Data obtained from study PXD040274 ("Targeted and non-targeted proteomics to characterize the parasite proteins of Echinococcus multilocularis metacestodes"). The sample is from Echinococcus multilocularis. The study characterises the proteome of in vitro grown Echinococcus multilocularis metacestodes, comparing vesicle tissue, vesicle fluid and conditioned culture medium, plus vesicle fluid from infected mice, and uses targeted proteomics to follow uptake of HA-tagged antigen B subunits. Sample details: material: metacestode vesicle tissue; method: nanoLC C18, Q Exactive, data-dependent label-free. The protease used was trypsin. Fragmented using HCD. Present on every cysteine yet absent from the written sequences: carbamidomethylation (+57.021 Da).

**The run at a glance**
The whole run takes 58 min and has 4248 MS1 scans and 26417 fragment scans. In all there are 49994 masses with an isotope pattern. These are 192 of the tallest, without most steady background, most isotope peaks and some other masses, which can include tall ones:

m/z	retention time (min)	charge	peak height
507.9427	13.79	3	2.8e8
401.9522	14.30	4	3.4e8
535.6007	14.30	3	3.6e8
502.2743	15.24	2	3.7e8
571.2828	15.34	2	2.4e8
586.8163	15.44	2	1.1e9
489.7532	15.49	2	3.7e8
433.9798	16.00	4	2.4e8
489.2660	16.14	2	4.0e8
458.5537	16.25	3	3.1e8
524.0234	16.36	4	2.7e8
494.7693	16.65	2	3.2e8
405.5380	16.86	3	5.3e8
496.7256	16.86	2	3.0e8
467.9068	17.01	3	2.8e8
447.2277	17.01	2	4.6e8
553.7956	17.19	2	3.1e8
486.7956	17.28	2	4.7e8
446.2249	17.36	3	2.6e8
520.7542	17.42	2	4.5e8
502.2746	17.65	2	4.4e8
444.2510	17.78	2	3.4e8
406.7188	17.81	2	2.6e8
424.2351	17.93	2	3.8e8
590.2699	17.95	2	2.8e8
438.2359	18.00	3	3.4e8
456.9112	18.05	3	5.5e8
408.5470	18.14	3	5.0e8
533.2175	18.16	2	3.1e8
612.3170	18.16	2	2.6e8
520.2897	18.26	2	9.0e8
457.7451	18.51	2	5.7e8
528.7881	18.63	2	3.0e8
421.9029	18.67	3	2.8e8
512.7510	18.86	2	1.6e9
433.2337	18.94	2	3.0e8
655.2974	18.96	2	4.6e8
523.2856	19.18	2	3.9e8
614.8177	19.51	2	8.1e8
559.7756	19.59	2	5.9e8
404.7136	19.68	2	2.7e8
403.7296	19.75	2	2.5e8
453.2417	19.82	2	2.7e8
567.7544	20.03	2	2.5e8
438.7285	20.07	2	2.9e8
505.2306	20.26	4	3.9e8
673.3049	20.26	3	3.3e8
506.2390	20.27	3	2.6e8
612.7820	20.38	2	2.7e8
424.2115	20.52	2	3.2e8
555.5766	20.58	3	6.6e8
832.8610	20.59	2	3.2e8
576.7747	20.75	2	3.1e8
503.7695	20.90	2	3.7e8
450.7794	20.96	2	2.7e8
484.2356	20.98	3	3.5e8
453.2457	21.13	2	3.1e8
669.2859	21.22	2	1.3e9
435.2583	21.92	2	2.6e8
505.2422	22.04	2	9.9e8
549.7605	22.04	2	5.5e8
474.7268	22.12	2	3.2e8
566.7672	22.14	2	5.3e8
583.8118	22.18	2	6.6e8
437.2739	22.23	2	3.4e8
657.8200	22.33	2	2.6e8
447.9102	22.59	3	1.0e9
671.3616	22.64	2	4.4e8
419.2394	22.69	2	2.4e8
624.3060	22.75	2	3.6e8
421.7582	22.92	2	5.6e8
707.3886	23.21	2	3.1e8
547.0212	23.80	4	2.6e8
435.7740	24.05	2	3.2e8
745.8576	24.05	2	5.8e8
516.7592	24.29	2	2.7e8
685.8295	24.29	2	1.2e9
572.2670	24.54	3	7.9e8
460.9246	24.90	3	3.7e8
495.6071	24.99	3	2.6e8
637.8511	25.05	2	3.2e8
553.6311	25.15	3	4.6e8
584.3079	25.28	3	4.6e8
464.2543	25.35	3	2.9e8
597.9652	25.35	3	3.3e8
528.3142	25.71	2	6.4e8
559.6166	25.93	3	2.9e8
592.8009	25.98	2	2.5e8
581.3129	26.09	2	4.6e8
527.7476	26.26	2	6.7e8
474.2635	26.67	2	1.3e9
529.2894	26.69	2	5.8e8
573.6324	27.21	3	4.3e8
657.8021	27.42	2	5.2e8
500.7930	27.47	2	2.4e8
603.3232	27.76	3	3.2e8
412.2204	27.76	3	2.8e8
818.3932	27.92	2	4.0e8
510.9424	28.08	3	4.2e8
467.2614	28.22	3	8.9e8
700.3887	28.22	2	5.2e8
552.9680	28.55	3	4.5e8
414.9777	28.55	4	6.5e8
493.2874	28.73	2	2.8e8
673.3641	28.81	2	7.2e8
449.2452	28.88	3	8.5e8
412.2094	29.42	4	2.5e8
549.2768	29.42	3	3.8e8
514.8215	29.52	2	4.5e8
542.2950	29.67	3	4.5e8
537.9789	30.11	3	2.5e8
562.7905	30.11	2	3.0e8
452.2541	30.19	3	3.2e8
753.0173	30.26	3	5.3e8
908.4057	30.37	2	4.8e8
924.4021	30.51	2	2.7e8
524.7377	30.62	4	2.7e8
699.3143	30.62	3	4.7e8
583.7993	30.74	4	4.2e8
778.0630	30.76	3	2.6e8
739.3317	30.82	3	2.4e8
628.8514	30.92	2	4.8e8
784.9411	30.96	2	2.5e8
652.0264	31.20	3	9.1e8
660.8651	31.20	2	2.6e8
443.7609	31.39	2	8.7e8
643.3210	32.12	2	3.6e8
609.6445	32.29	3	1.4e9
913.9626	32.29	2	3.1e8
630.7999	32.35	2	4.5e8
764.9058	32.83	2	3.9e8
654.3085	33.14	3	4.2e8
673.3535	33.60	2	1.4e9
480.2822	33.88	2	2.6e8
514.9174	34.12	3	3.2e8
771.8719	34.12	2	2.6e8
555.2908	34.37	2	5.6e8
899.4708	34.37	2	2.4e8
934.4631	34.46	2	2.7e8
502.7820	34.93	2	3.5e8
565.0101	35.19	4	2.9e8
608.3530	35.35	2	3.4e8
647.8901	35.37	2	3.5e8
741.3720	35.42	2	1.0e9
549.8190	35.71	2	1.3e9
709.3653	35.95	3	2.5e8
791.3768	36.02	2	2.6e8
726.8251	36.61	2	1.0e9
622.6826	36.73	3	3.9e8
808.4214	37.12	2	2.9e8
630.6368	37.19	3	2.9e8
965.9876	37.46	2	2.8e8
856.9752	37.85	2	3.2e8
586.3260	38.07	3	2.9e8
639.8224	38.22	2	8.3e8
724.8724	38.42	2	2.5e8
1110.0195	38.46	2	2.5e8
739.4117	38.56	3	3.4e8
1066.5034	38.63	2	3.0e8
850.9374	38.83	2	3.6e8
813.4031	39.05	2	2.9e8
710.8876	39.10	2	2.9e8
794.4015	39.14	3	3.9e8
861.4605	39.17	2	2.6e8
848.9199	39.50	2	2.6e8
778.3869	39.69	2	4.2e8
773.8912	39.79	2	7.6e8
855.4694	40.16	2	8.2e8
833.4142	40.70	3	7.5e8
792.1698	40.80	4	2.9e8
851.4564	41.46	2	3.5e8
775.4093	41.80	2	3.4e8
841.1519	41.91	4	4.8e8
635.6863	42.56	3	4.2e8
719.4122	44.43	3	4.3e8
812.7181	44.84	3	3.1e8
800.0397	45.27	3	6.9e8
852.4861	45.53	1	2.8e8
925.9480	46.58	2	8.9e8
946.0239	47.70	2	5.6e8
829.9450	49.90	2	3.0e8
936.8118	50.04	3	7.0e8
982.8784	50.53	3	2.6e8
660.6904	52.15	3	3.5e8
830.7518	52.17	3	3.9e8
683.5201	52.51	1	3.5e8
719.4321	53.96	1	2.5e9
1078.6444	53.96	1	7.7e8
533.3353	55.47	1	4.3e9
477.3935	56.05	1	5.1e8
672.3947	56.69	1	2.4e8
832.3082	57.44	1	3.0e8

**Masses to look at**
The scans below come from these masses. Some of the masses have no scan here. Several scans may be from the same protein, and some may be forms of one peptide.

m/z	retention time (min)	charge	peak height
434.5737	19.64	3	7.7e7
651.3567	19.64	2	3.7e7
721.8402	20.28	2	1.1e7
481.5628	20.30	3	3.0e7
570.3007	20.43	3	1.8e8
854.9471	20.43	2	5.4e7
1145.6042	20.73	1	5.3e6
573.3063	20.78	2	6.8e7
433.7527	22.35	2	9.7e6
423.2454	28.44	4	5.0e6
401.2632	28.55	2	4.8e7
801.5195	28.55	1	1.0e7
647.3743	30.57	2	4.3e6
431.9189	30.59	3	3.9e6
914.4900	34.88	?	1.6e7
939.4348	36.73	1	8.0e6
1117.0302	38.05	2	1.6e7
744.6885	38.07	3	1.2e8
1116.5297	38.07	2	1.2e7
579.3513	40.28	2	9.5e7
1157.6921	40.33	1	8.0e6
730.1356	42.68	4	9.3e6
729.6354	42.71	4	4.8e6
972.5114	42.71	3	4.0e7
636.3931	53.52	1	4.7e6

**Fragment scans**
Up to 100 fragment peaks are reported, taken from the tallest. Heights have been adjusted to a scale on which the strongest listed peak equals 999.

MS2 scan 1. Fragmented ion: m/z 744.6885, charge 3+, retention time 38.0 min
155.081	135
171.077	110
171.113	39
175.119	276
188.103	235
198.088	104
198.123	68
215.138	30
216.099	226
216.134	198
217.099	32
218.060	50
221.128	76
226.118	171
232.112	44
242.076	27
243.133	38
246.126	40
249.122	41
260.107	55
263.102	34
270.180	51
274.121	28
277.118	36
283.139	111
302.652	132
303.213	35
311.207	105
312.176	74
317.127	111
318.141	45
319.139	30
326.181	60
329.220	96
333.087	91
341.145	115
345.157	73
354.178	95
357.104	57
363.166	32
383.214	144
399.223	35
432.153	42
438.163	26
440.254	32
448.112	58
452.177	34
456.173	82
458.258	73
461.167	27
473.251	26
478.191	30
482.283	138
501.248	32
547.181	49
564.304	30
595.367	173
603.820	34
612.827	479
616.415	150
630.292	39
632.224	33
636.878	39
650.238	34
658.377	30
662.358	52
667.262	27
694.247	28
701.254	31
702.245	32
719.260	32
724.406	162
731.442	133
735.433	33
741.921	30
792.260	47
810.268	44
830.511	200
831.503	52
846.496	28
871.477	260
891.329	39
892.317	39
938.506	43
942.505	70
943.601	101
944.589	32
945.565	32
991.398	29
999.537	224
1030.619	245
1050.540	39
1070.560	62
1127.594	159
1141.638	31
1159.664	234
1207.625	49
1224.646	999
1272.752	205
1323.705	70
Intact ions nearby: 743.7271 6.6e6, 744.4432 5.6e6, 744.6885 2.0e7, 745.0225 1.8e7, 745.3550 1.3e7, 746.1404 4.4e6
Peak annotations: {"int(PG)": 155.081, "int(VA)": 171.113, "y1": 175.119, "a2": 188.103, "b2-H2O": 198.088, "int(EI-CO)": 215.138, "b2": 216.099, "int(GC)": 218.060, "int(TF-CO)": 221.128, "int(PGA)": 226.118, "int(CV-CO)": 232.112, "int(EI)": 243.133, "int(TF)": 249.122, "int(CV)": 260.107, "int(FD)": 263.102, "int(FE)": 277.118, "int(PGAG)": 283.139, "y2": 312.176, "int(GCV)": 317.127, "int(DGC)": 333.087, "b3-H2O": 345.157, "int(PGAGA)": 354.178, "b3": 363.166, "y3": 383.214, "int(DGCV)": 432.153, "int(DDGC)": 448.112, "b4-NH3": 461.167, "b4": 478.191, "y4": 482.283, "int(PGAGAF)": 501.248, "y11++": 564.304, "y5": 595.367, "y12-H2O++": 603.820, "y12++": 612.827, "b6-H2O": 632.224, "b6": 650.238, "y13++": 662.358, "y6": 724.406, "b7-H2O": 792.260, "b7": 810.268, "y7": 871.477, "b8-H2O": 891.329, "b8-NH3": 892.317, "y8": 942.505, "b9-NH3": 991.398, "y9": 999.537, "y10": 1070.560, "y11": 1127.594, "y12-NH3": 1207.625, "y12": 1224.646, "y13": 1323.705}
Likeliest peptide: NTFDDGCVVPGAGAFEIVAHR
Certainty: confident
From: T complex protein 1 subunit zeta (EmuJ_000140900, A0A077RCZ4)

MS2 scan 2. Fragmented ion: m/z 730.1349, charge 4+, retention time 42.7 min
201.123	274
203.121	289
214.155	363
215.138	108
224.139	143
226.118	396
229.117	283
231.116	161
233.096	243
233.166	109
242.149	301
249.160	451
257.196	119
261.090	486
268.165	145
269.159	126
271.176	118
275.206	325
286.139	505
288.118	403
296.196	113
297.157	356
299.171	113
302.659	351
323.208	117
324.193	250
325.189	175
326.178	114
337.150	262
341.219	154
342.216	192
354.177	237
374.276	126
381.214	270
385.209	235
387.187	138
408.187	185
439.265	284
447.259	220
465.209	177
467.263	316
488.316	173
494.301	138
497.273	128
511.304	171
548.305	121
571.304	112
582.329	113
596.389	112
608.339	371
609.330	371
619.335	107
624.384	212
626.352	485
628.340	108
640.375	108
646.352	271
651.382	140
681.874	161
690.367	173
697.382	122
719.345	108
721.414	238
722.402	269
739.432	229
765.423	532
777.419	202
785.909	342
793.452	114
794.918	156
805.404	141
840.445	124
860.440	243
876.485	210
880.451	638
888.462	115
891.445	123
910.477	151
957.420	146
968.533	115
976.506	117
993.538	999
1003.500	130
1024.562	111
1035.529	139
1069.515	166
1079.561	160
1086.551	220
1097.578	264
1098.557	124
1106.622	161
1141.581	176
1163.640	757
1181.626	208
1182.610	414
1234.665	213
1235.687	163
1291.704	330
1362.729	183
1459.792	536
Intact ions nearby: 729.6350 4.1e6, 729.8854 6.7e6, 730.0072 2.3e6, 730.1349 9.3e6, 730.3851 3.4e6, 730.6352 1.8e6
Peak annotations: {"int(LD-CO)": 201.123, "int(VM-CO)": 203.121, "a2": 214.155, "b2-H2O": 224.139, "int(PAG)": 226.118, "int(LD)": 229.117, "int(VM)": 231.116, "int(ME-CO)": 233.096, "b2": 242.149, "y2-H2O": 257.196, "int(ME)": 261.090, "y2": 275.206, "int(GLD)": 286.139, "int(TGE)": 288.118, "int(PAGA)": 297.157, "int(GAGI)": 299.171, "b3-H2O": 323.208, "b3-NH3": 324.193, "b3": 341.219, "int(NVK)": 342.216, "int(PAGAG)": 354.177, "y3": 374.276, "b4-NH3": 381.214, "int(VGLD)": 385.209, "int(TGEV)": 387.187, "int(PAGAGI)": 467.263, "y4": 488.316, "b5-NH3": 494.301, "y8++": 497.273, "y10++": 582.329, "b6-H2O": 608.339, "b6-NH3": 609.330, "b6": 626.352, "y12++": 646.352, "y5": 651.382, "y13++": 681.874, "b7-H2O": 721.414, "b7-NH3": 722.402, "b7": 739.432, "y6": 765.423, "y15-H2O++": 785.909, "b8-NH3": 793.452, "y15++": 794.918, "y16++": 860.440, "y7": 880.451, "b10": 968.533, "y8-NH3": 976.506, "y8": 993.538, "b11-H2O": 1079.561, "b11": 1097.578, "y9": 1106.622, "y10": 1163.640, "y11": 1234.665, "y12": 1291.704, "y13": 1362.729, "y14": 1459.792}
Likeliest peptide: QLVGLDLATGEVMEPAGAGILDNYNVKK picked at isotope +2
Certainty: confident
From: T complex protein 1 subunit zeta (EmuJ_000140900, A0A077RCZ4)

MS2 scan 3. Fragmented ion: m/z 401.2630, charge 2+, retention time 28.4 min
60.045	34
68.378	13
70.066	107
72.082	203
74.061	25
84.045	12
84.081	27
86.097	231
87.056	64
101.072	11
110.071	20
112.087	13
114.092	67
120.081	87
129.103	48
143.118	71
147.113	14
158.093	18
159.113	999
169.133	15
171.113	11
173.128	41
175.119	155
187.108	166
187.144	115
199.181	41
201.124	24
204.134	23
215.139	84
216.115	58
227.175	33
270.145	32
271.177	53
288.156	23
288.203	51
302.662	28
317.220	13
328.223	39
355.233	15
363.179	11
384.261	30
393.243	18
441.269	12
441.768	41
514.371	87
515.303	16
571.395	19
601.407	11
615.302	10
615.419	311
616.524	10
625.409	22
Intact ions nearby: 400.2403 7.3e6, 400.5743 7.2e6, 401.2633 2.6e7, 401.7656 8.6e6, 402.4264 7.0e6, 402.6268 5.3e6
Peak annotations: {"a1": 60.045, "immonium V": 72.082, "immonium T": 74.061, "immonium L/I": 86.097, "immonium R-NH3": 112.087, "y1-NH3": 158.093, "a2": 159.113, "int(VT-CO)": 173.128, "y1": 175.119, "b2": 187.108, "int(TL-CO)": 187.144, "int(LL-CO)": 199.181, "int(VT)": 201.124, "int(TL)": 215.139, "int(LL)": 227.175, "b3-H2O": 270.145, "y2-NH3": 271.177, "b3": 288.156, "y2": 288.203, "int(TLL)": 328.223, "y3-NH3": 384.261, "y4": 514.371, "y5": 615.419}
Likeliest peptide: SVTLLIR
Certainty: fairly confident
From: T complex protein 1 subunit zeta (EmuJ_000140900, A0A077RCZ4)

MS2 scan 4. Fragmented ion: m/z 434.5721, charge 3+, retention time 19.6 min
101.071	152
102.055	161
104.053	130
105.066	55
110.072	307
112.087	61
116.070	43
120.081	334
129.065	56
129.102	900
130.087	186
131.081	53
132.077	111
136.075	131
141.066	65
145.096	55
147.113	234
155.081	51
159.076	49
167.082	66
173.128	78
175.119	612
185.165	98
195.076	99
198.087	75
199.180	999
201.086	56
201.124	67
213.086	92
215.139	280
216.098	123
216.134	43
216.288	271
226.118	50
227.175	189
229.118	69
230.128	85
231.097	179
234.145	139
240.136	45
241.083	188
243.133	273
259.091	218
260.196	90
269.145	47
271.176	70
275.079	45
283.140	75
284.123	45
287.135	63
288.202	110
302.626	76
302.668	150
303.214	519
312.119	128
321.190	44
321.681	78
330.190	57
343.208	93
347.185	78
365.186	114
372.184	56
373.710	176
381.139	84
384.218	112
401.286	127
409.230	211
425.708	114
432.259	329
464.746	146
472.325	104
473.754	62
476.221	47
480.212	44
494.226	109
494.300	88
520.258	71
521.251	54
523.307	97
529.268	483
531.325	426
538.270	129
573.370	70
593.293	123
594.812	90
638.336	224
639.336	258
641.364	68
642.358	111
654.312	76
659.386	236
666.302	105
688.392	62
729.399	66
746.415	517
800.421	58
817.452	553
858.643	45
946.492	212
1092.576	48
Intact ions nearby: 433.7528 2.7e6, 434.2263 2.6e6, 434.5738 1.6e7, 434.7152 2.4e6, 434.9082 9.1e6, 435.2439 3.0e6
Peak annotations: {"immonium Q": 101.071, "immonium E": 102.055, "immonium R-NH3": 112.087, "int(AS-CO)": 131.081, "int(AS-H2O)": 141.066, "int(AS)": 159.076, "y1": 175.119, "int(SQ-H2O)": 198.087, "a2": 199.180, "int(EA)": 201.086, "int(VE-CO)": 201.124, "int(LE-CO)": 215.139, "int(SQ)": 216.098, "b2": 227.175, "int(VE)": 229.118, "int(EE-CO)": 231.097, "int(EE-H2O)": 241.083, "int(LE)": 243.133, "int(EE)": 259.091, "int(ASQ)": 287.135, "y2": 303.214, "y5-H2O++": 321.190, "y5-NH3++": 321.681, "y5++": 330.190, "y6++": 373.710, "y7++": 409.230, "y3": 432.259, "y8-H2O++": 464.746, "y8++": 473.754, "y9-H2O++": 529.268, "y4": 531.325, "y9++": 538.270, "y10++": 594.812, "y5-H2O": 641.364, "y5-NH3": 642.358, "y5": 659.386, "y6-NH3": 729.399, "y6": 746.415, "y7-NH3": 800.421, "y7": 817.452, "y8": 946.492}
Likeliest peptide: LLEEASQVEKR
Certainty: confident
From: T complex protein 1 subunit zeta (EmuJ_000140900, A0A077RCZ4)

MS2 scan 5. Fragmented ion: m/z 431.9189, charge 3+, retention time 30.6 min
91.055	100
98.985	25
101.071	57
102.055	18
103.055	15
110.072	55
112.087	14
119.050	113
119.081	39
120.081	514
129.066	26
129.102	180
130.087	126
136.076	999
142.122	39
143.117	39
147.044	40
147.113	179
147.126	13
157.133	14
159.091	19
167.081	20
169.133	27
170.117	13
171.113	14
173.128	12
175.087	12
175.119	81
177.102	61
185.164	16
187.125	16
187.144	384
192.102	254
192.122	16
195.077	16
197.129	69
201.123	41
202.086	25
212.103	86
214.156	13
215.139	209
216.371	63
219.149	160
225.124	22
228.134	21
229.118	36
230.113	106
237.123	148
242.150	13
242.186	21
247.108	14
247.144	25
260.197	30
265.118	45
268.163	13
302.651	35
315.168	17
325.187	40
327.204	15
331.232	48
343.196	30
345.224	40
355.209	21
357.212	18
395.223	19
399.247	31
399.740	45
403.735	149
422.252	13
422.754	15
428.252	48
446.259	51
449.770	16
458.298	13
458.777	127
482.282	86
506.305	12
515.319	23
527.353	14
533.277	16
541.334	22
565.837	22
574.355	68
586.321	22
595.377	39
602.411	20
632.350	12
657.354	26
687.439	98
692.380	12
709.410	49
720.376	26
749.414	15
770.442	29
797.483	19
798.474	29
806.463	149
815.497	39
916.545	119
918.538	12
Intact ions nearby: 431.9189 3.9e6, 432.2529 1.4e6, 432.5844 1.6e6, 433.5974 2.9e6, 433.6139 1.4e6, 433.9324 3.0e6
Peak annotations: {"immonium Q": 101.071, "y1-H2O": 129.102, "y1-NH3": 130.087, "immonium Y": 136.076, "y1": 147.113, "a2": 237.123, "y2-H2O": 242.186, "b2-H2O": 247.108, "y2": 260.197, "b2": 265.118, "int(KDA)": 315.168, "int(ITQ-H2O)": 325.187, "y3": 331.232, "int(ITQ)": 343.196, "int(IKD)": 357.212, "y7-H2O++": 399.247, "y7-NH3++": 399.740, "y4-H2O": 428.252, "y4": 446.259, "y8-H2O++": 449.770, "y8++": 458.777, "y9++": 515.319, "y10++": 565.837, "y5": 574.355, "y6": 687.439, "y7-H2O": 797.483, "y7-NH3": 798.474, "y7": 815.497, "y8": 916.545}
Likeliest peptide: YTITQIKDALK
Certainty: confident
From: T complex protein 1 subunit zeta (EmuJ_000140900, A0A077RCZ4)

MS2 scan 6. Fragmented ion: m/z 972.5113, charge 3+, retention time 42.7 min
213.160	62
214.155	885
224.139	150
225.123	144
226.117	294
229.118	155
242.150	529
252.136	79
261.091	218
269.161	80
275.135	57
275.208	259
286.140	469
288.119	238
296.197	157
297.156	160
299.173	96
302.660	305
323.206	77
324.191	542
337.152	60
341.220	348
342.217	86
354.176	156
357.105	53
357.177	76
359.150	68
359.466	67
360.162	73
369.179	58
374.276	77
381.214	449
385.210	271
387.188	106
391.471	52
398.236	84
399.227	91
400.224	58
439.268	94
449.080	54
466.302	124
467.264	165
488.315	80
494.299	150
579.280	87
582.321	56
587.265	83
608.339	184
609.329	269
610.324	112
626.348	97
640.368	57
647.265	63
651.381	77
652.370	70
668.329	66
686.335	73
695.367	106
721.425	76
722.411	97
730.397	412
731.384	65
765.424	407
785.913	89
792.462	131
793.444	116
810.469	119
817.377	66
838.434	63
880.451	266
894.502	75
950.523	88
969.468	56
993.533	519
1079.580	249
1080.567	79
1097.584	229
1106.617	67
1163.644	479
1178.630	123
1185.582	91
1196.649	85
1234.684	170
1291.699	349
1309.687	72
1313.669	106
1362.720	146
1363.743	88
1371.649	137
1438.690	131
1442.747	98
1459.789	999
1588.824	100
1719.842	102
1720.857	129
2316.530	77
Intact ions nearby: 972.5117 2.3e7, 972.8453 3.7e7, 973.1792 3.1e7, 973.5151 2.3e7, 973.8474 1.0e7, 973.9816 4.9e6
Peak annotations: {"int(LV)": 213.160, "a2": 214.155, "b2-H2O": 224.139, "b2-NH3": 225.123, "int(PAG)": 226.117, "int(LD)": 229.118, "b2": 242.150, "int(ME)": 261.091, "y2": 275.208, "int(GLD)": 286.140, "int(TGE)": 288.119, "int(PAGA)": 297.156, "int(GAGI)": 299.173, "b3-H2O": 323.206, "b3-NH3": 324.191, "b3": 341.220, "int(PAGAG)": 354.176, "y3": 374.276, "b4-NH3": 381.214, "int(VGLD)": 385.210, "int(TGEV)": 387.188, "b4": 398.236, "int(PAGAGI)": 467.264, "y4": 488.315, "b5-NH3": 494.299, "y10++": 582.321, "b6-H2O": 608.339, "b6-NH3": 609.329, "b6": 626.348, "y5": 651.381, "b7-H2O": 721.425, "b7-NH3": 722.411, "y14++": 730.397, "y6": 765.424, "y15-H2O++": 785.913, "b8-H2O": 792.462, "b8-NH3": 793.444, "b8": 810.469, "y7": 880.451, "b9-NH3": 894.502, "b10-H2O": 950.523, "y8": 993.533, "b11-H2O": 1079.580, "b11-NH3": 1080.567, "b11": 1097.584, "y9": 1106.617, "y10": 1163.644, "b12-H2O": 1178.630, "b12": 1196.649, "y11": 1234.684, "y12": 1291.699, "b13-H2O": 1309.687, "y13": 1362.720, "y14-NH3": 1442.747, "y14": 1459.789, "y15": 1588.824}
Likeliest peptide: QLVGLDLATGEVMEPAGAGILDNYNVKK
Certainty: confident
From: T complex protein 1 subunit zeta (EmuJ_000140900, A0A077RCZ4)

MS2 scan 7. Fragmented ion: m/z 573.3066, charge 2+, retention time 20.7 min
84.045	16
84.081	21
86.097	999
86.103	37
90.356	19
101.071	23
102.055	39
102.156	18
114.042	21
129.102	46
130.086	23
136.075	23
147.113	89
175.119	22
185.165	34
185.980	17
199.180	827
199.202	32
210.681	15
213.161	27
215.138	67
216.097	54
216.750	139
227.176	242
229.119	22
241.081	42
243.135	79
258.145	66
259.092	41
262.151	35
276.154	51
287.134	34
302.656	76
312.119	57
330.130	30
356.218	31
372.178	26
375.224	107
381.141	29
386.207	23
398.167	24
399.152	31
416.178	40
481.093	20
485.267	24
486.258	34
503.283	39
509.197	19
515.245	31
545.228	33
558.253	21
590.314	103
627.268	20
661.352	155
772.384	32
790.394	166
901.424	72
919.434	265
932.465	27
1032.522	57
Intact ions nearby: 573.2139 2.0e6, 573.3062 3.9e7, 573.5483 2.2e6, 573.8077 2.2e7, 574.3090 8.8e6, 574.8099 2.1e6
Relative to scan 4, this peptide measures about 156.10 Da lighter. Shared peaks include scan 4's b2. Shifted by that mass: scan 4's y2 to 147.113 (y1 here), y4 to 375.224 (y3 here), y5 to 503.283 (y4 here), y6 to 590.314 (y5 here), y7 to 661.352 (y6 here).
Peak annotations: {"immonium E-H2O": 84.045, "immonium K-NH3": 84.081, "immonium L/I": 86.097, "immonium Q": 101.071, "immonium E": 102.055, "y1-H2O": 129.102, "y1-NH3": 130.086, "y1": 147.113, "a2": 199.180, "int(LE-CO)": 215.138, "int(SQ)": 216.097, "b2": 227.176, "int(VE)": 229.119, "int(EE-H2O)": 241.081, "int(LE)": 243.135, "y2-H2O": 258.145, "int(EE)": 259.092, "y2": 276.154, "int(ASQ)": 287.134, "int(EEA-H2O)": 312.119, "int(EEA)": 330.130, "b3": 356.218, "int(LEE)": 372.178, "y3": 375.224, "int(EASQ)": 416.178, "y4-NH3": 486.258, "y4": 503.283, "y5": 590.314, "y6": 661.352, "y7-H2O": 772.384, "y7": 790.394, "y8-H2O": 901.424, "y8": 919.434, "y9": 1032.522}
Likeliest peptide: LLEEASQVEK
Certainty: confident
From: T complex protein 1 subunit zeta (EmuJ_000140900, A0A077RCZ4)

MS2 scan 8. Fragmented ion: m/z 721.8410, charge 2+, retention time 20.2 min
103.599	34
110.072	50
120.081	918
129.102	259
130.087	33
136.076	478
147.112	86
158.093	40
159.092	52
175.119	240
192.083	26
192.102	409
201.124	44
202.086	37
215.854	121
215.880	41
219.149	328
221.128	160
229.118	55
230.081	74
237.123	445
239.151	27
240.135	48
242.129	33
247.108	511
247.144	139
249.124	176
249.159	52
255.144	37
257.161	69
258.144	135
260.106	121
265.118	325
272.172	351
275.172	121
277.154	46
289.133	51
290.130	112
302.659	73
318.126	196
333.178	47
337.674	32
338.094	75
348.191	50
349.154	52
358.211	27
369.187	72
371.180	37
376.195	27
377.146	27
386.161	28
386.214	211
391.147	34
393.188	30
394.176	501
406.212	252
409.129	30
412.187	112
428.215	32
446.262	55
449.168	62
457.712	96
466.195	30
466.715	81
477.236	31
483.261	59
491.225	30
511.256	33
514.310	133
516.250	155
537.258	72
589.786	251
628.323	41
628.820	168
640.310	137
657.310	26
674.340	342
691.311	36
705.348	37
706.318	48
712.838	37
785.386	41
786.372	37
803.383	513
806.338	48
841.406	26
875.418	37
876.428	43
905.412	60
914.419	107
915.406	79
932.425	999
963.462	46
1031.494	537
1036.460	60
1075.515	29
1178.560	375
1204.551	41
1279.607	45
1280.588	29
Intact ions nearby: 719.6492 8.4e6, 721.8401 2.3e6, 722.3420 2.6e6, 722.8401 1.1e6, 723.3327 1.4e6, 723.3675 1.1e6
Peak annotations: {"immonium F": 120.081, "immonium Y": 136.076, "y1-NH3": 158.093, "y1": 175.119, "int(VE-CO)": 201.124, "int(FV-CO)": 219.149, "int(TF-CO)": 221.128, "int(VE)": 229.118, "a2": 237.123, "b2-H2O": 247.108, "int(FV)": 247.144, "int(TF)": 249.124, "y2-NH3": 255.144, "b2": 265.118, "y2": 272.172, "int(CK)": 289.133, "y5++": 337.674, "int(TFV)": 348.191, "y3-NH3": 369.187, "y3": 386.214, "y6-H2O++": 393.188, "b3-H2O": 394.176, "b3": 412.187, "y7-H2O++": 457.712, "y7++": 466.715, "int(TFVE)": 477.236, "a4": 483.261, "b4": 511.256, "y4": 514.310, "y8++": 516.250, "y9++": 589.786, "y5-NH3": 657.310, "y5": 674.340, "prec-H2O++": 712.838, "y6": 803.383, "y7-H2O": 914.419, "y7-NH3": 915.406, "y7": 932.425, "y8": 1031.494, "y9": 1178.560, "y10": 1279.607}
Likeliest peptide: YTFVEECKNPR
Certainty: confident
From: T complex protein 1 subunit zeta (EmuJ_000140900, A0A077RCZ4)

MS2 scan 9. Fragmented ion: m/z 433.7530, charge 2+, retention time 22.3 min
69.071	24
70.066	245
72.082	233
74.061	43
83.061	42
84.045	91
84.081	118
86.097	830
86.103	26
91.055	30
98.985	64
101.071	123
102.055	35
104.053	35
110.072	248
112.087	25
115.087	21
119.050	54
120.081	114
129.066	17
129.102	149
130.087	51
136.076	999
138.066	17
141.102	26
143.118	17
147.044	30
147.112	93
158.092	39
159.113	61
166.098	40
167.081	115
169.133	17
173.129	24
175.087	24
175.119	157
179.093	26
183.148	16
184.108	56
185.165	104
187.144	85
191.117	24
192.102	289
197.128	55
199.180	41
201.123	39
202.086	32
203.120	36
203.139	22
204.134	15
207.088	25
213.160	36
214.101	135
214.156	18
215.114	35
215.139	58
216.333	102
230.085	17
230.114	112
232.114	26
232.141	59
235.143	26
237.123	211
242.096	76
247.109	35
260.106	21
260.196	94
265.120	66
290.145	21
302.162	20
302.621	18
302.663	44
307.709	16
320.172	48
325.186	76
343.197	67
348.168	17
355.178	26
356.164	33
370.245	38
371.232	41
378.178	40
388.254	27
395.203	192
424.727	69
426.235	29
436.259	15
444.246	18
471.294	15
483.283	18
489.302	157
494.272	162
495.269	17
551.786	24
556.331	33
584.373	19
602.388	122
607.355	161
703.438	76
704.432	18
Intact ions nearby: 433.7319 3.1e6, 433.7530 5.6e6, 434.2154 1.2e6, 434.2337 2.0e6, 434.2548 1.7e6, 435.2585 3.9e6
Compared with scan 5, the neutral mass is about 427.24 Da lighter. Recurring here: that scan's b2, y1 and y2. Shifted by that mass: that scan's y7 to 388.254 (y3 here), y8 to 489.302 (y4 here).
Peak annotations: {"immonium T": 74.061, "immonium Q-NH3": 84.045, "immonium K-NH3": 84.081, "immonium L/I": 86.097, "immonium Q": 101.071, "y1-H2O": 129.102, "y1-NH3": 130.087, "immonium Y": 136.076, "y1": 147.112, "a2": 237.123, "b2-H2O": 247.109, "y2": 260.196, "b2": 265.120, "int(ITQ-H2O)": 325.186, "int(ITQ)": 343.197, "y3-H2O": 370.245, "y3-NH3": 371.232, "y3": 388.254, "int(TITQ)": 444.246, "y4-H2O": 471.294, "y4": 489.302, "y5-H2O": 584.373, "y5": 602.388, "y6": 703.438}
Likeliest peptide: YTITQIK
Certainty: confident
From: T complex protein 1 subunit zeta (EmuJ_000140900, A0A077RCZ4)

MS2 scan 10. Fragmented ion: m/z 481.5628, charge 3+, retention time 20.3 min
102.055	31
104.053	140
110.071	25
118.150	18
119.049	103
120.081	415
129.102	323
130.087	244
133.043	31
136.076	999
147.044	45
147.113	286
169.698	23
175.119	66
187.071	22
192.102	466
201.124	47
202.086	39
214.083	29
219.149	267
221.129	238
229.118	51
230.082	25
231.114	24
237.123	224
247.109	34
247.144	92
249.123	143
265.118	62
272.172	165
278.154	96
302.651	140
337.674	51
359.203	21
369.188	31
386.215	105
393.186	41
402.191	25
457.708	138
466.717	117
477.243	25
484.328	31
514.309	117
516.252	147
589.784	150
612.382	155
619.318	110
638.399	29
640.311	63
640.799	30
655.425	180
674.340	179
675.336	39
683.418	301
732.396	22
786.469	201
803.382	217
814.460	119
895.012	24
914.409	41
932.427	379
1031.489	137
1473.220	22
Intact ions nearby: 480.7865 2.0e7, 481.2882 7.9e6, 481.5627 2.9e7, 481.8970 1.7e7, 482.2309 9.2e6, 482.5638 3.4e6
The same neutral mass as scan 8, at another charge and at about the same time. Recurring here: scan 8's y5, y5++, y6, y7, y7++, y8, y8++ and y9++.
Peak annotations: {"immonium E": 102.055, "immonium F": 120.081, "immonium C(cam)": 133.043, "immonium Y": 136.076, "y1": 175.119, "int(VE-CO)": 201.124, "int(FV-CO)": 219.149, "int(TF-CO)": 221.129, "int(VE)": 229.118, "int(TF-H2O)": 231.114, "a2": 237.123, "b2-H2O": 247.109, "int(FV)": 247.144, "int(TF)": 249.123, "b2": 265.118, "y2": 272.172, "y5++": 337.674, "y3-NH3": 369.188, "y3": 386.215, "y6-H2O++": 393.186, "y6++": 402.191, "y7-H2O++": 457.708, "y7++": 466.717, "y4": 514.309, "y8++": 516.252, "y9++": 589.784, "y10++": 640.311, "y5": 674.340, "y6": 803.382, "y7-H2O": 914.409, "y7": 932.427, "y8": 1031.489}
Likeliest peptide: YTFVEECKNPR
Certainty: confident
From: T complex protein 1 subunit zeta (EmuJ_000140900, A0A077RCZ4)

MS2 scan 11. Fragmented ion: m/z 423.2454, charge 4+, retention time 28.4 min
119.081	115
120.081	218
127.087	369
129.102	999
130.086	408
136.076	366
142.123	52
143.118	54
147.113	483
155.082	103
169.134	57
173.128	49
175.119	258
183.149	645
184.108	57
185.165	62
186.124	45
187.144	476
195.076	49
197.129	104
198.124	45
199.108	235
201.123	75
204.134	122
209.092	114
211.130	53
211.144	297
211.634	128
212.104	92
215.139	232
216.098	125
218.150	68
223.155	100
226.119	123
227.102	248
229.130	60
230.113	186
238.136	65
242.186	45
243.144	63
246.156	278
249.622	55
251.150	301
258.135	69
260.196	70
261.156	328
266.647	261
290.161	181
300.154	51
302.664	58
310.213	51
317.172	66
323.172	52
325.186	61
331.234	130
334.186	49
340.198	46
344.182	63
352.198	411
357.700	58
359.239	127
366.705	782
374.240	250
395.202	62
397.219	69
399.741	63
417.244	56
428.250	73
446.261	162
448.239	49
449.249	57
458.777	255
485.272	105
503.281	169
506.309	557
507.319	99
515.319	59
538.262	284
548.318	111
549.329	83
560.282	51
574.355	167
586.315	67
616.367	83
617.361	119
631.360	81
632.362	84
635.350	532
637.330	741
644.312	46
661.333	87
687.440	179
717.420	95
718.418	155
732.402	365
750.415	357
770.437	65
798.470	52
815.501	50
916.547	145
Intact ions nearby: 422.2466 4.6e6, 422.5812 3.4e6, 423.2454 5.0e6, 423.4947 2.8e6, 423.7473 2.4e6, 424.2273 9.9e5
Against scan 5, the neutral mass is about 396.22 Da heavier. The peaks in common include scan 5's y3, y4, y5, y6, y7, y8, y8++ and y9++. Shifted by that mass: scan 5's b2 to 661.333 (b6 here).
Peak annotations: {"a2": 127.087, "y1-H2O": 129.102, "y1-NH3": 130.086, "immonium Y": 136.076, "y1": 147.113, "b2": 155.082, "y2-H2O": 242.186, "y2": 260.196, "int(DAL)": 300.154, "y3": 331.234, "int(PNK)": 340.198, "b4": 397.219, "y7-NH3++": 399.741, "y4-H2O": 428.250, "y4": 446.261, "y8++": 458.777, "int(QIKD)": 485.272, "y9-H2O++": 506.309, "y9++": 515.319, "b5": 560.282, "y5": 574.355, "b6": 661.333, "y6": 687.440, "y7-NH3": 798.470, "y7": 815.501, "y8": 916.547}
Likeliest peptide: GPNKYTITQIKDALK
Certainty: confident
From: T complex protein 1 subunit zeta (EmuJ_000140900, A0A077RCZ4)
Likely interfering peptide: HLTPVTLELGGK (3+, m/z 422.25): y2 204.134, b2 251.150, y3 261.156, b3 352.198, y4 374.240, b4 449.249, y5 503.281, b5 548.318, y6 616.367

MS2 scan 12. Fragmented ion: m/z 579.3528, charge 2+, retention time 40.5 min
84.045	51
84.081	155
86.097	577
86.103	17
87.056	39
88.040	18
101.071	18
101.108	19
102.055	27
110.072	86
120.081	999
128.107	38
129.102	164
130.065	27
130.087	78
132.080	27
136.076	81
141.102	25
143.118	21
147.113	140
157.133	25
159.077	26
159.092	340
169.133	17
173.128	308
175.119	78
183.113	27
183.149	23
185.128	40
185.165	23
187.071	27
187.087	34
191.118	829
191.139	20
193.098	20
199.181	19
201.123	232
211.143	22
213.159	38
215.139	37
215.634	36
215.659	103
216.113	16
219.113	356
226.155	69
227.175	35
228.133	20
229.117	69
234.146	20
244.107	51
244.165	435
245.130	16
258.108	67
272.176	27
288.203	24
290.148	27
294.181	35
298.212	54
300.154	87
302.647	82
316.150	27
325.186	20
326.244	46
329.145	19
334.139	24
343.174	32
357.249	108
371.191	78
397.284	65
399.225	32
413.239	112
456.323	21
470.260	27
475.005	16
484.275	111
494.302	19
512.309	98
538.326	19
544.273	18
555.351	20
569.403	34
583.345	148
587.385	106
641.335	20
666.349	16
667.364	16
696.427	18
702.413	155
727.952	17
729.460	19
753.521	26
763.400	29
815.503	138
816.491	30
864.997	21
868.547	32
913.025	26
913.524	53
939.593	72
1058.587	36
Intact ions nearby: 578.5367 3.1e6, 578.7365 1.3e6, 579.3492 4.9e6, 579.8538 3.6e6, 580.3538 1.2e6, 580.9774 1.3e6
Peak annotations: {"immonium K-NH3": 84.081, "immonium L/I": 86.097, "immonium D": 88.040, "immonium K": 101.108, "immonium F": 120.081, "y1-H2O": 129.102, "y1-NH3": 130.087, "y1": 147.113, "int(AL-CO)": 157.133, "int(AD-CO)": 159.077, "int(IP-CO)": 183.149, "int(AL)": 185.128, "int(LV-CO)": 185.165, "int(AD)": 187.071, "a2": 191.118, "int(LL-CO)": 199.181, "int(IP)": 211.143, "int(LV)": 213.159, "b2": 219.113, "y2-H2O": 226.155, "int(LL)": 227.175, "y2": 244.165, "int(ADA)": 258.108, "b3": 290.148, "int(ALL)": 298.212, "int(DAL)": 300.154, "int(LLV)": 326.244, "int(FAD)": 334.139, "y3": 357.249, "int(ADAL)": 371.191, "int(ALLV)": 397.284, "int(DALL)": 413.239, "y4": 456.323, "y5": 569.403, "y7": 753.521, "y8": 868.547, "y9": 939.593}
Likeliest peptide: AFADALLVIPK
Certainty: confident
From: T complex protein 1 subunit zeta (EmuJ_000140900, A0A077RCZ4)

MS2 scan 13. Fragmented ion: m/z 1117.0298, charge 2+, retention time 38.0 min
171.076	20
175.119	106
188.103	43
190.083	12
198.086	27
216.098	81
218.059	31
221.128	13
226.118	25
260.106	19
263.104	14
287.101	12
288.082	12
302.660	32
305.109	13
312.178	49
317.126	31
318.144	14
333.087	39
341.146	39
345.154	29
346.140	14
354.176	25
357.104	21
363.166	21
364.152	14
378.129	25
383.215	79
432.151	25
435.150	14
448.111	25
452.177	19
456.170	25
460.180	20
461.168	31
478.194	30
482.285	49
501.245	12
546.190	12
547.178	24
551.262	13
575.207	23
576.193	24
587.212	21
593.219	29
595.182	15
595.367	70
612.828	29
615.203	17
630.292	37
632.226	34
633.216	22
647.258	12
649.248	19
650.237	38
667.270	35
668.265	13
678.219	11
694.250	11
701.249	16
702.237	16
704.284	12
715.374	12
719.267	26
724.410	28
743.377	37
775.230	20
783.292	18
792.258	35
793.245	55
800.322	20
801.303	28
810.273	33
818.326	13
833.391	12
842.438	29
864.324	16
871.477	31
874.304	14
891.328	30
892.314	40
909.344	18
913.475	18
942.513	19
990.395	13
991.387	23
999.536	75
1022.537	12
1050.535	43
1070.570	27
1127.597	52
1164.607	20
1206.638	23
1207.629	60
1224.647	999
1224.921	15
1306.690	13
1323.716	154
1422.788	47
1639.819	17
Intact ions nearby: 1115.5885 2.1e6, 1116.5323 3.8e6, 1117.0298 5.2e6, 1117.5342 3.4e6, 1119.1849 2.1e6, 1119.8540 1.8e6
Peak annotations: {"y1": 175.119, "a2": 188.103, "b2-H2O": 198.086, "b2": 216.098, "int(GC)": 218.059, "int(PGA)": 226.118, "int(CV)": 260.106, "int(FD)": 263.104, "int(DDG)": 288.082, "y2": 312.178, "int(GCV)": 317.126, "int(DGC)": 333.087, "b3-H2O": 345.154, "b3-NH3": 346.140, "int(PGAGA)": 354.176, "b3": 363.166, "int(TFD)": 364.152, "int(FDD)": 378.129, "y3": 383.215, "int(DGCV)": 432.151, "int(FDDG)": 435.150, "int(DDGC)": 448.111, "b4-H2O": 460.180, "b4-NH3": 461.168, "b4": 478.194, "y4": 482.285, "int(PGAGAF)": 501.245, "b5-H2O": 575.207, "b5-NH3": 576.193, "b5": 593.219, "y5": 595.367, "y12++": 612.828, "b6-H2O": 632.226, "b6-NH3": 633.216, "b6": 650.237, "y6": 724.410, "b7-H2O": 792.258, "b7-NH3": 793.245, "b7": 810.273, "y7": 871.477, "b8-H2O": 891.328, "b8-NH3": 892.314, "b8": 909.344, "y8": 942.513, "b9-H2O": 990.395, "b9-NH3": 991.387, "y9": 999.536, "y10": 1070.570, "y11": 1127.597, "y12-H2O": 1206.638, "y12-NH3": 1207.629, "y12": 1224.647, "y13-NH3": 1306.690, "y13": 1323.716, "y14": 1422.788, "y16": 1639.819}
Likeliest peptide: NTFDDGCVVPGAGAFEIVAHR picked at isotope +1
Certainty: confident
From: T complex protein 1 subunit zeta (EmuJ_000140900, A0A077RCZ4)

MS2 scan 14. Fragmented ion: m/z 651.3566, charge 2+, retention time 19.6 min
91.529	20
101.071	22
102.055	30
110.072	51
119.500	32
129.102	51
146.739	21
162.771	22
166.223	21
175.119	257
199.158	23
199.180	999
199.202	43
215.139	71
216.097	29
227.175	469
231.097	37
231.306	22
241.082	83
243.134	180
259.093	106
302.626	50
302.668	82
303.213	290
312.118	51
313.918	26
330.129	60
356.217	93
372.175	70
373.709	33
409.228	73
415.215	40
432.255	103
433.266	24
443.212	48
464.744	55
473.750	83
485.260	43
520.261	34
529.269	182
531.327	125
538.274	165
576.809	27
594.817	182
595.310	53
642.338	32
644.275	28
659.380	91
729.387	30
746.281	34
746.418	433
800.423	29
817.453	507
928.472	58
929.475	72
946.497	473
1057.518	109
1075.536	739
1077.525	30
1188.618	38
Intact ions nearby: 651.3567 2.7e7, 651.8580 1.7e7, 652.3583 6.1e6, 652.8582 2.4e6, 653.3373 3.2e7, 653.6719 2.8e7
Same neutral mass as scan 4, in a different charge state and at about the same time. The peaks in common include that scan's y6, y6++, y7, y7++, y8, y8++, y9++ and y10++.
Peak annotations: {"immonium Q": 101.071, "immonium E": 102.055, "y1": 175.119, "a2": 199.180, "int(LE-CO)": 215.139, "int(SQ)": 216.097, "b2": 227.175, "int(EE-CO)": 231.097, "int(EE-H2O)": 241.082, "int(LE)": 243.134, "int(EE)": 259.093, "y2": 303.213, "int(EEA-H2O)": 312.118, "int(EEA)": 330.129, "b3": 356.217, "int(LEE)": 372.175, "y6++": 373.709, "y7++": 409.228, "y3": 432.255, "int(LEEA)": 443.212, "y8-H2O++": 464.744, "y8++": 473.750, "b4": 485.260, "y9-H2O++": 529.269, "y4": 531.327, "y9++": 538.274, "y10++": 594.817, "y5": 659.380, "y6-NH3": 729.387, "y6": 746.418, "y7-NH3": 800.423, "y7": 817.453, "y8-H2O": 928.472, "y8-NH3": 929.475, "y8": 946.497, "y9-H2O": 1057.518, "y9": 1075.536, "y10": 1188.618}
Likeliest peptide: LLEEASQVEKR
Certainty: confident
From: T complex protein 1 subunit zeta (EmuJ_000140900, A0A077RCZ4)

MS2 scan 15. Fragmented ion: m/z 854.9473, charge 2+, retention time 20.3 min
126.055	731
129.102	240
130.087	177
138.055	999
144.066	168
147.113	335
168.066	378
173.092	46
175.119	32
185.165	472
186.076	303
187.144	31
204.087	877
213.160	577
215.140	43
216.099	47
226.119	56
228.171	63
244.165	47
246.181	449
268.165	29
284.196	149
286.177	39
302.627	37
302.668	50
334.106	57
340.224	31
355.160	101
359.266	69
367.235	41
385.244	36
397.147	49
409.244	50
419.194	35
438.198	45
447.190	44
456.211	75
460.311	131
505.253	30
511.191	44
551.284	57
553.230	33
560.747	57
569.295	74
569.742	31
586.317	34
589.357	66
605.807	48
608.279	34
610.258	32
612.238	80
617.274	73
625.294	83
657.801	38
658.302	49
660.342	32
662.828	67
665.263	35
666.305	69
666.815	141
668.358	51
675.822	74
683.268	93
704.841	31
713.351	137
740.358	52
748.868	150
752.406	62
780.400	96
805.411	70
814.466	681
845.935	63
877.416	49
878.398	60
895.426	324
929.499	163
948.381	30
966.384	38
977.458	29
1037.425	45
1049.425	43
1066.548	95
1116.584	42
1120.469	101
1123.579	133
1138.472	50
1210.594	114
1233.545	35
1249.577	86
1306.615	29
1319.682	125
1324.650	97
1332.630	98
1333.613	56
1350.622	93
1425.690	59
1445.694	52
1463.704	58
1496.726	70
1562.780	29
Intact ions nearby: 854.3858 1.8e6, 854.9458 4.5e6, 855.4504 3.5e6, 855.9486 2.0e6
Peak annotations: {"y1-H2O": 129.102, "y1-NH3": 130.087, "y1": 147.113, "int(AT)": 173.092, "a2": 185.165, "int(TI-CO)": 187.144, "b2": 213.160, "int(TI)": 215.140, "int(TN)": 216.099, "int(PQ)": 226.119, "y2-H2O": 228.171, "y2": 246.181, "int(LAT-H2O)": 268.165, "b3": 284.196, "int(LAT)": 286.177, "int(PQE)": 355.160, "y3": 359.266, "b4-H2O": 367.235, "b4": 385.244, "int(SGHD)": 397.147, "int(PQET)": 456.211, "y4": 460.311, "b6-NH3": 569.295, "b6": 586.317, "y5": 589.357, "y11++": 605.807, "b12++": 625.294, "y12++": 662.828, "b13-H2O++": 666.815, "int(PQETIV)": 668.358, "b13++": 675.822, "y13-NH3++": 704.841, "y13++": 713.351, "y14-NH3++": 740.358, "y14++": 748.868, "a8": 752.406, "b8": 780.400, "y15++": 805.411, "y7": 814.466, "prec-H2O++": 845.935, "b9-H2O": 877.416, "b9-NH3": 878.398, "b9": 895.426, "y8": 929.499, "y9": 1066.548, "y10": 1123.579, "y11": 1210.594, "b12": 1249.577, "y12": 1324.650, "b13-H2O": 1332.630, "b13-NH3": 1333.613, "b13": 1350.622, "y13": 1425.690, "b14-H2O": 1445.694, "b14": 1463.704, "y14": 1496.726, "b15": 1562.780}
Likeliest peptide: VLATNSGHDPQETIVK
Certainty: confident
From: T complex protein 1 subunit zeta (EmuJ_000140900, A0A077RCZ4)

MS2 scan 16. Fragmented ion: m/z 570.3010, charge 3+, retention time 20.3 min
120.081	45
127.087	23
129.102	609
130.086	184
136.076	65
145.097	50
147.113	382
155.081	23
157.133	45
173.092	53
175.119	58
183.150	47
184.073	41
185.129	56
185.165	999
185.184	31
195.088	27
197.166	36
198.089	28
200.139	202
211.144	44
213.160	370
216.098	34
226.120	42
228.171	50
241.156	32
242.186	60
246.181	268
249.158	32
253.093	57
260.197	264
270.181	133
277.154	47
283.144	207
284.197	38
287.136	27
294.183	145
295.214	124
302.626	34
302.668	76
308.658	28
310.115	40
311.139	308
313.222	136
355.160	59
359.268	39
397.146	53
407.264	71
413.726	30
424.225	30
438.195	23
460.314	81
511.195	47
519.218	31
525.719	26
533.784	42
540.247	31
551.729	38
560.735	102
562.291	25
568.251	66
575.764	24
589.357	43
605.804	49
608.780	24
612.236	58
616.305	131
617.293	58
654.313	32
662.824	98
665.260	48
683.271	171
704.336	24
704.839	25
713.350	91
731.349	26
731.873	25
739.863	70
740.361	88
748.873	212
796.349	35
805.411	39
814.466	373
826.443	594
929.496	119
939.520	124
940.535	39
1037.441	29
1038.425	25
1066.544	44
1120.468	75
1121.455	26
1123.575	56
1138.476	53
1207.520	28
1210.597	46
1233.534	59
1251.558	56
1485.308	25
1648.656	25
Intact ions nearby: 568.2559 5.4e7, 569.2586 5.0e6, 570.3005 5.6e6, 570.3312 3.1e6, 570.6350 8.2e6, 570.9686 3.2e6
The same neutral mass as scan 15, in a different charge state and at about the same time. The peaks in common include scan 15's y9, y10, y11, y11++, y12++, y13++, y14++ and y15++.
Peak annotations: {"y1-H2O": 129.102, "y1-NH3": 130.086, "int(AT-CO)": 145.097, "y1": 147.113, "int(AT-H2O)": 155.081, "int(LA-CO)": 157.133, "int(AT)": 173.092, "int(LA)": 185.129, "a2": 185.165, "int(GH)": 195.088, "int(TN-H2O)": 198.089, "b2": 213.160, "int(TN)": 216.098, "int(PQ)": 226.120, "y2-H2O": 228.171, "y2": 246.181, "int(HD)": 253.093, "b3": 284.197, "int(ATN)": 287.136, "int(GHD)": 310.115, "int(PQE)": 355.160, "y3": 359.268, "int(SGHD)": 397.146, "y4": 460.314, "y9++": 533.784, "y10++": 562.291, "y5": 589.357, "y11++": 605.804, "y12-NH3++": 654.313, "y12++": 662.824, "y13-H2O++": 704.336, "y13-NH3++": 704.839, "y13++": 713.350, "y14-H2O++": 739.863, "y14-NH3++": 740.361, "y14++": 748.873, "y15++": 805.411, "y7": 814.466, "y8": 929.496, "y9": 1066.544, "y10": 1123.575, "y11": 1210.597}
Likeliest peptide: VLATNSGHDPQETIVK
Certainty: confident
From: T complex protein 1 subunit zeta (EmuJ_000140900, A0A077RCZ4)

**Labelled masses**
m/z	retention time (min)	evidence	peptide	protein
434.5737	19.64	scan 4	LLEEASQVEKR	T complex protein 1 subunit zeta (A0A077RCZ4)
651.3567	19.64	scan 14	LLEEASQVEKR	T complex protein 1 subunit zeta (A0A077RCZ4)
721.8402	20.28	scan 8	YTFVEECKNPR	T complex protein 1 subunit zeta (A0A077RCZ4)
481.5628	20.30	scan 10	YTFVEECKNPR	T complex protein 1 subunit zeta (A0A077RCZ4)
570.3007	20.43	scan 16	VLATNSGHDPQETIVK	T complex protein 1 subunit zeta (A0A077RCZ4)
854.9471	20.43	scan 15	VLATNSGHDPQETIVK	T complex protein 1 subunit zeta (A0A077RCZ4)
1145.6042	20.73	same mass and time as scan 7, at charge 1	LLEEASQVEK	T complex protein 1 subunit zeta (A0A077RCZ4)
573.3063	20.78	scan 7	LLEEASQVEK	T complex protein 1 subunit zeta (A0A077RCZ4)
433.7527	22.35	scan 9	YTITQIK	T complex protein 1 subunit zeta (A0A077RCZ4)
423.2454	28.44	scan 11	GPNKYTITQIKDALK	T complex protein 1 subunit zeta (A0A077RCZ4)
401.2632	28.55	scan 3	SVTLLIR	T complex protein 1 subunit zeta (A0A077RCZ4)
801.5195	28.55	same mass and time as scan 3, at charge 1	SVTLLIR	T complex protein 1 subunit zeta (A0A077RCZ4)
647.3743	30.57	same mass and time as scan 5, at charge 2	YTITQIKDALK	T complex protein 1 subunit zeta (A0A077RCZ4)
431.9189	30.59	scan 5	YTITQIKDALK	T complex protein 1 subunit zeta (A0A077RCZ4)
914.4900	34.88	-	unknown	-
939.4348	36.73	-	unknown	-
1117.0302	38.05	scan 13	NTFDDGCVVPGAGAFEIVAHR picked at isotope +1	T complex protein 1 subunit zeta (A0A077RCZ4)
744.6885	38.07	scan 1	NTFDDGCVVPGAGAFEIVAHR	T complex protein 1 subunit zeta (A0A077RCZ4)
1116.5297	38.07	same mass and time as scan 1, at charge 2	NTFDDGCVVPGAGAFEIVAHR	T complex protein 1 subunit zeta (A0A077RCZ4)
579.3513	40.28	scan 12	AFADALLVIPK	T complex protein 1 subunit zeta (A0A077RCZ4)
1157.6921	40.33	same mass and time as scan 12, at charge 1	AFADALLVIPK	T complex protein 1 subunit zeta (A0A077RCZ4)
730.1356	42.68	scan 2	QLVGLDLATGEVMEPAGAGILDNYNVKK picked at isotope +2	T complex protein 1 subunit zeta (A0A077RCZ4)
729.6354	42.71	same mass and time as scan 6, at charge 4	QLVGLDLATGEVMEPAGAGILDNYNVKK	T complex protein 1 subunit zeta (A0A077RCZ4)
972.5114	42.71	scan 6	QLVGLDLATGEVMEPAGAGILDNYNVKK	T complex protein 1 subunit zeta (A0A077RCZ4)
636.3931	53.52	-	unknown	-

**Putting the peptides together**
- Scans 1, 2, 3, 4, 5, 6, 7, 8, 9, 10, 11, 12, 13, 14, 15 and 16: 11 peptides of T complex protein 1 subunit zeta (EmuJ_000140900, A0A077RCZ4). These scans cover residues 369-401, 409-429, 448-485 and 491-518 of its 547 residues.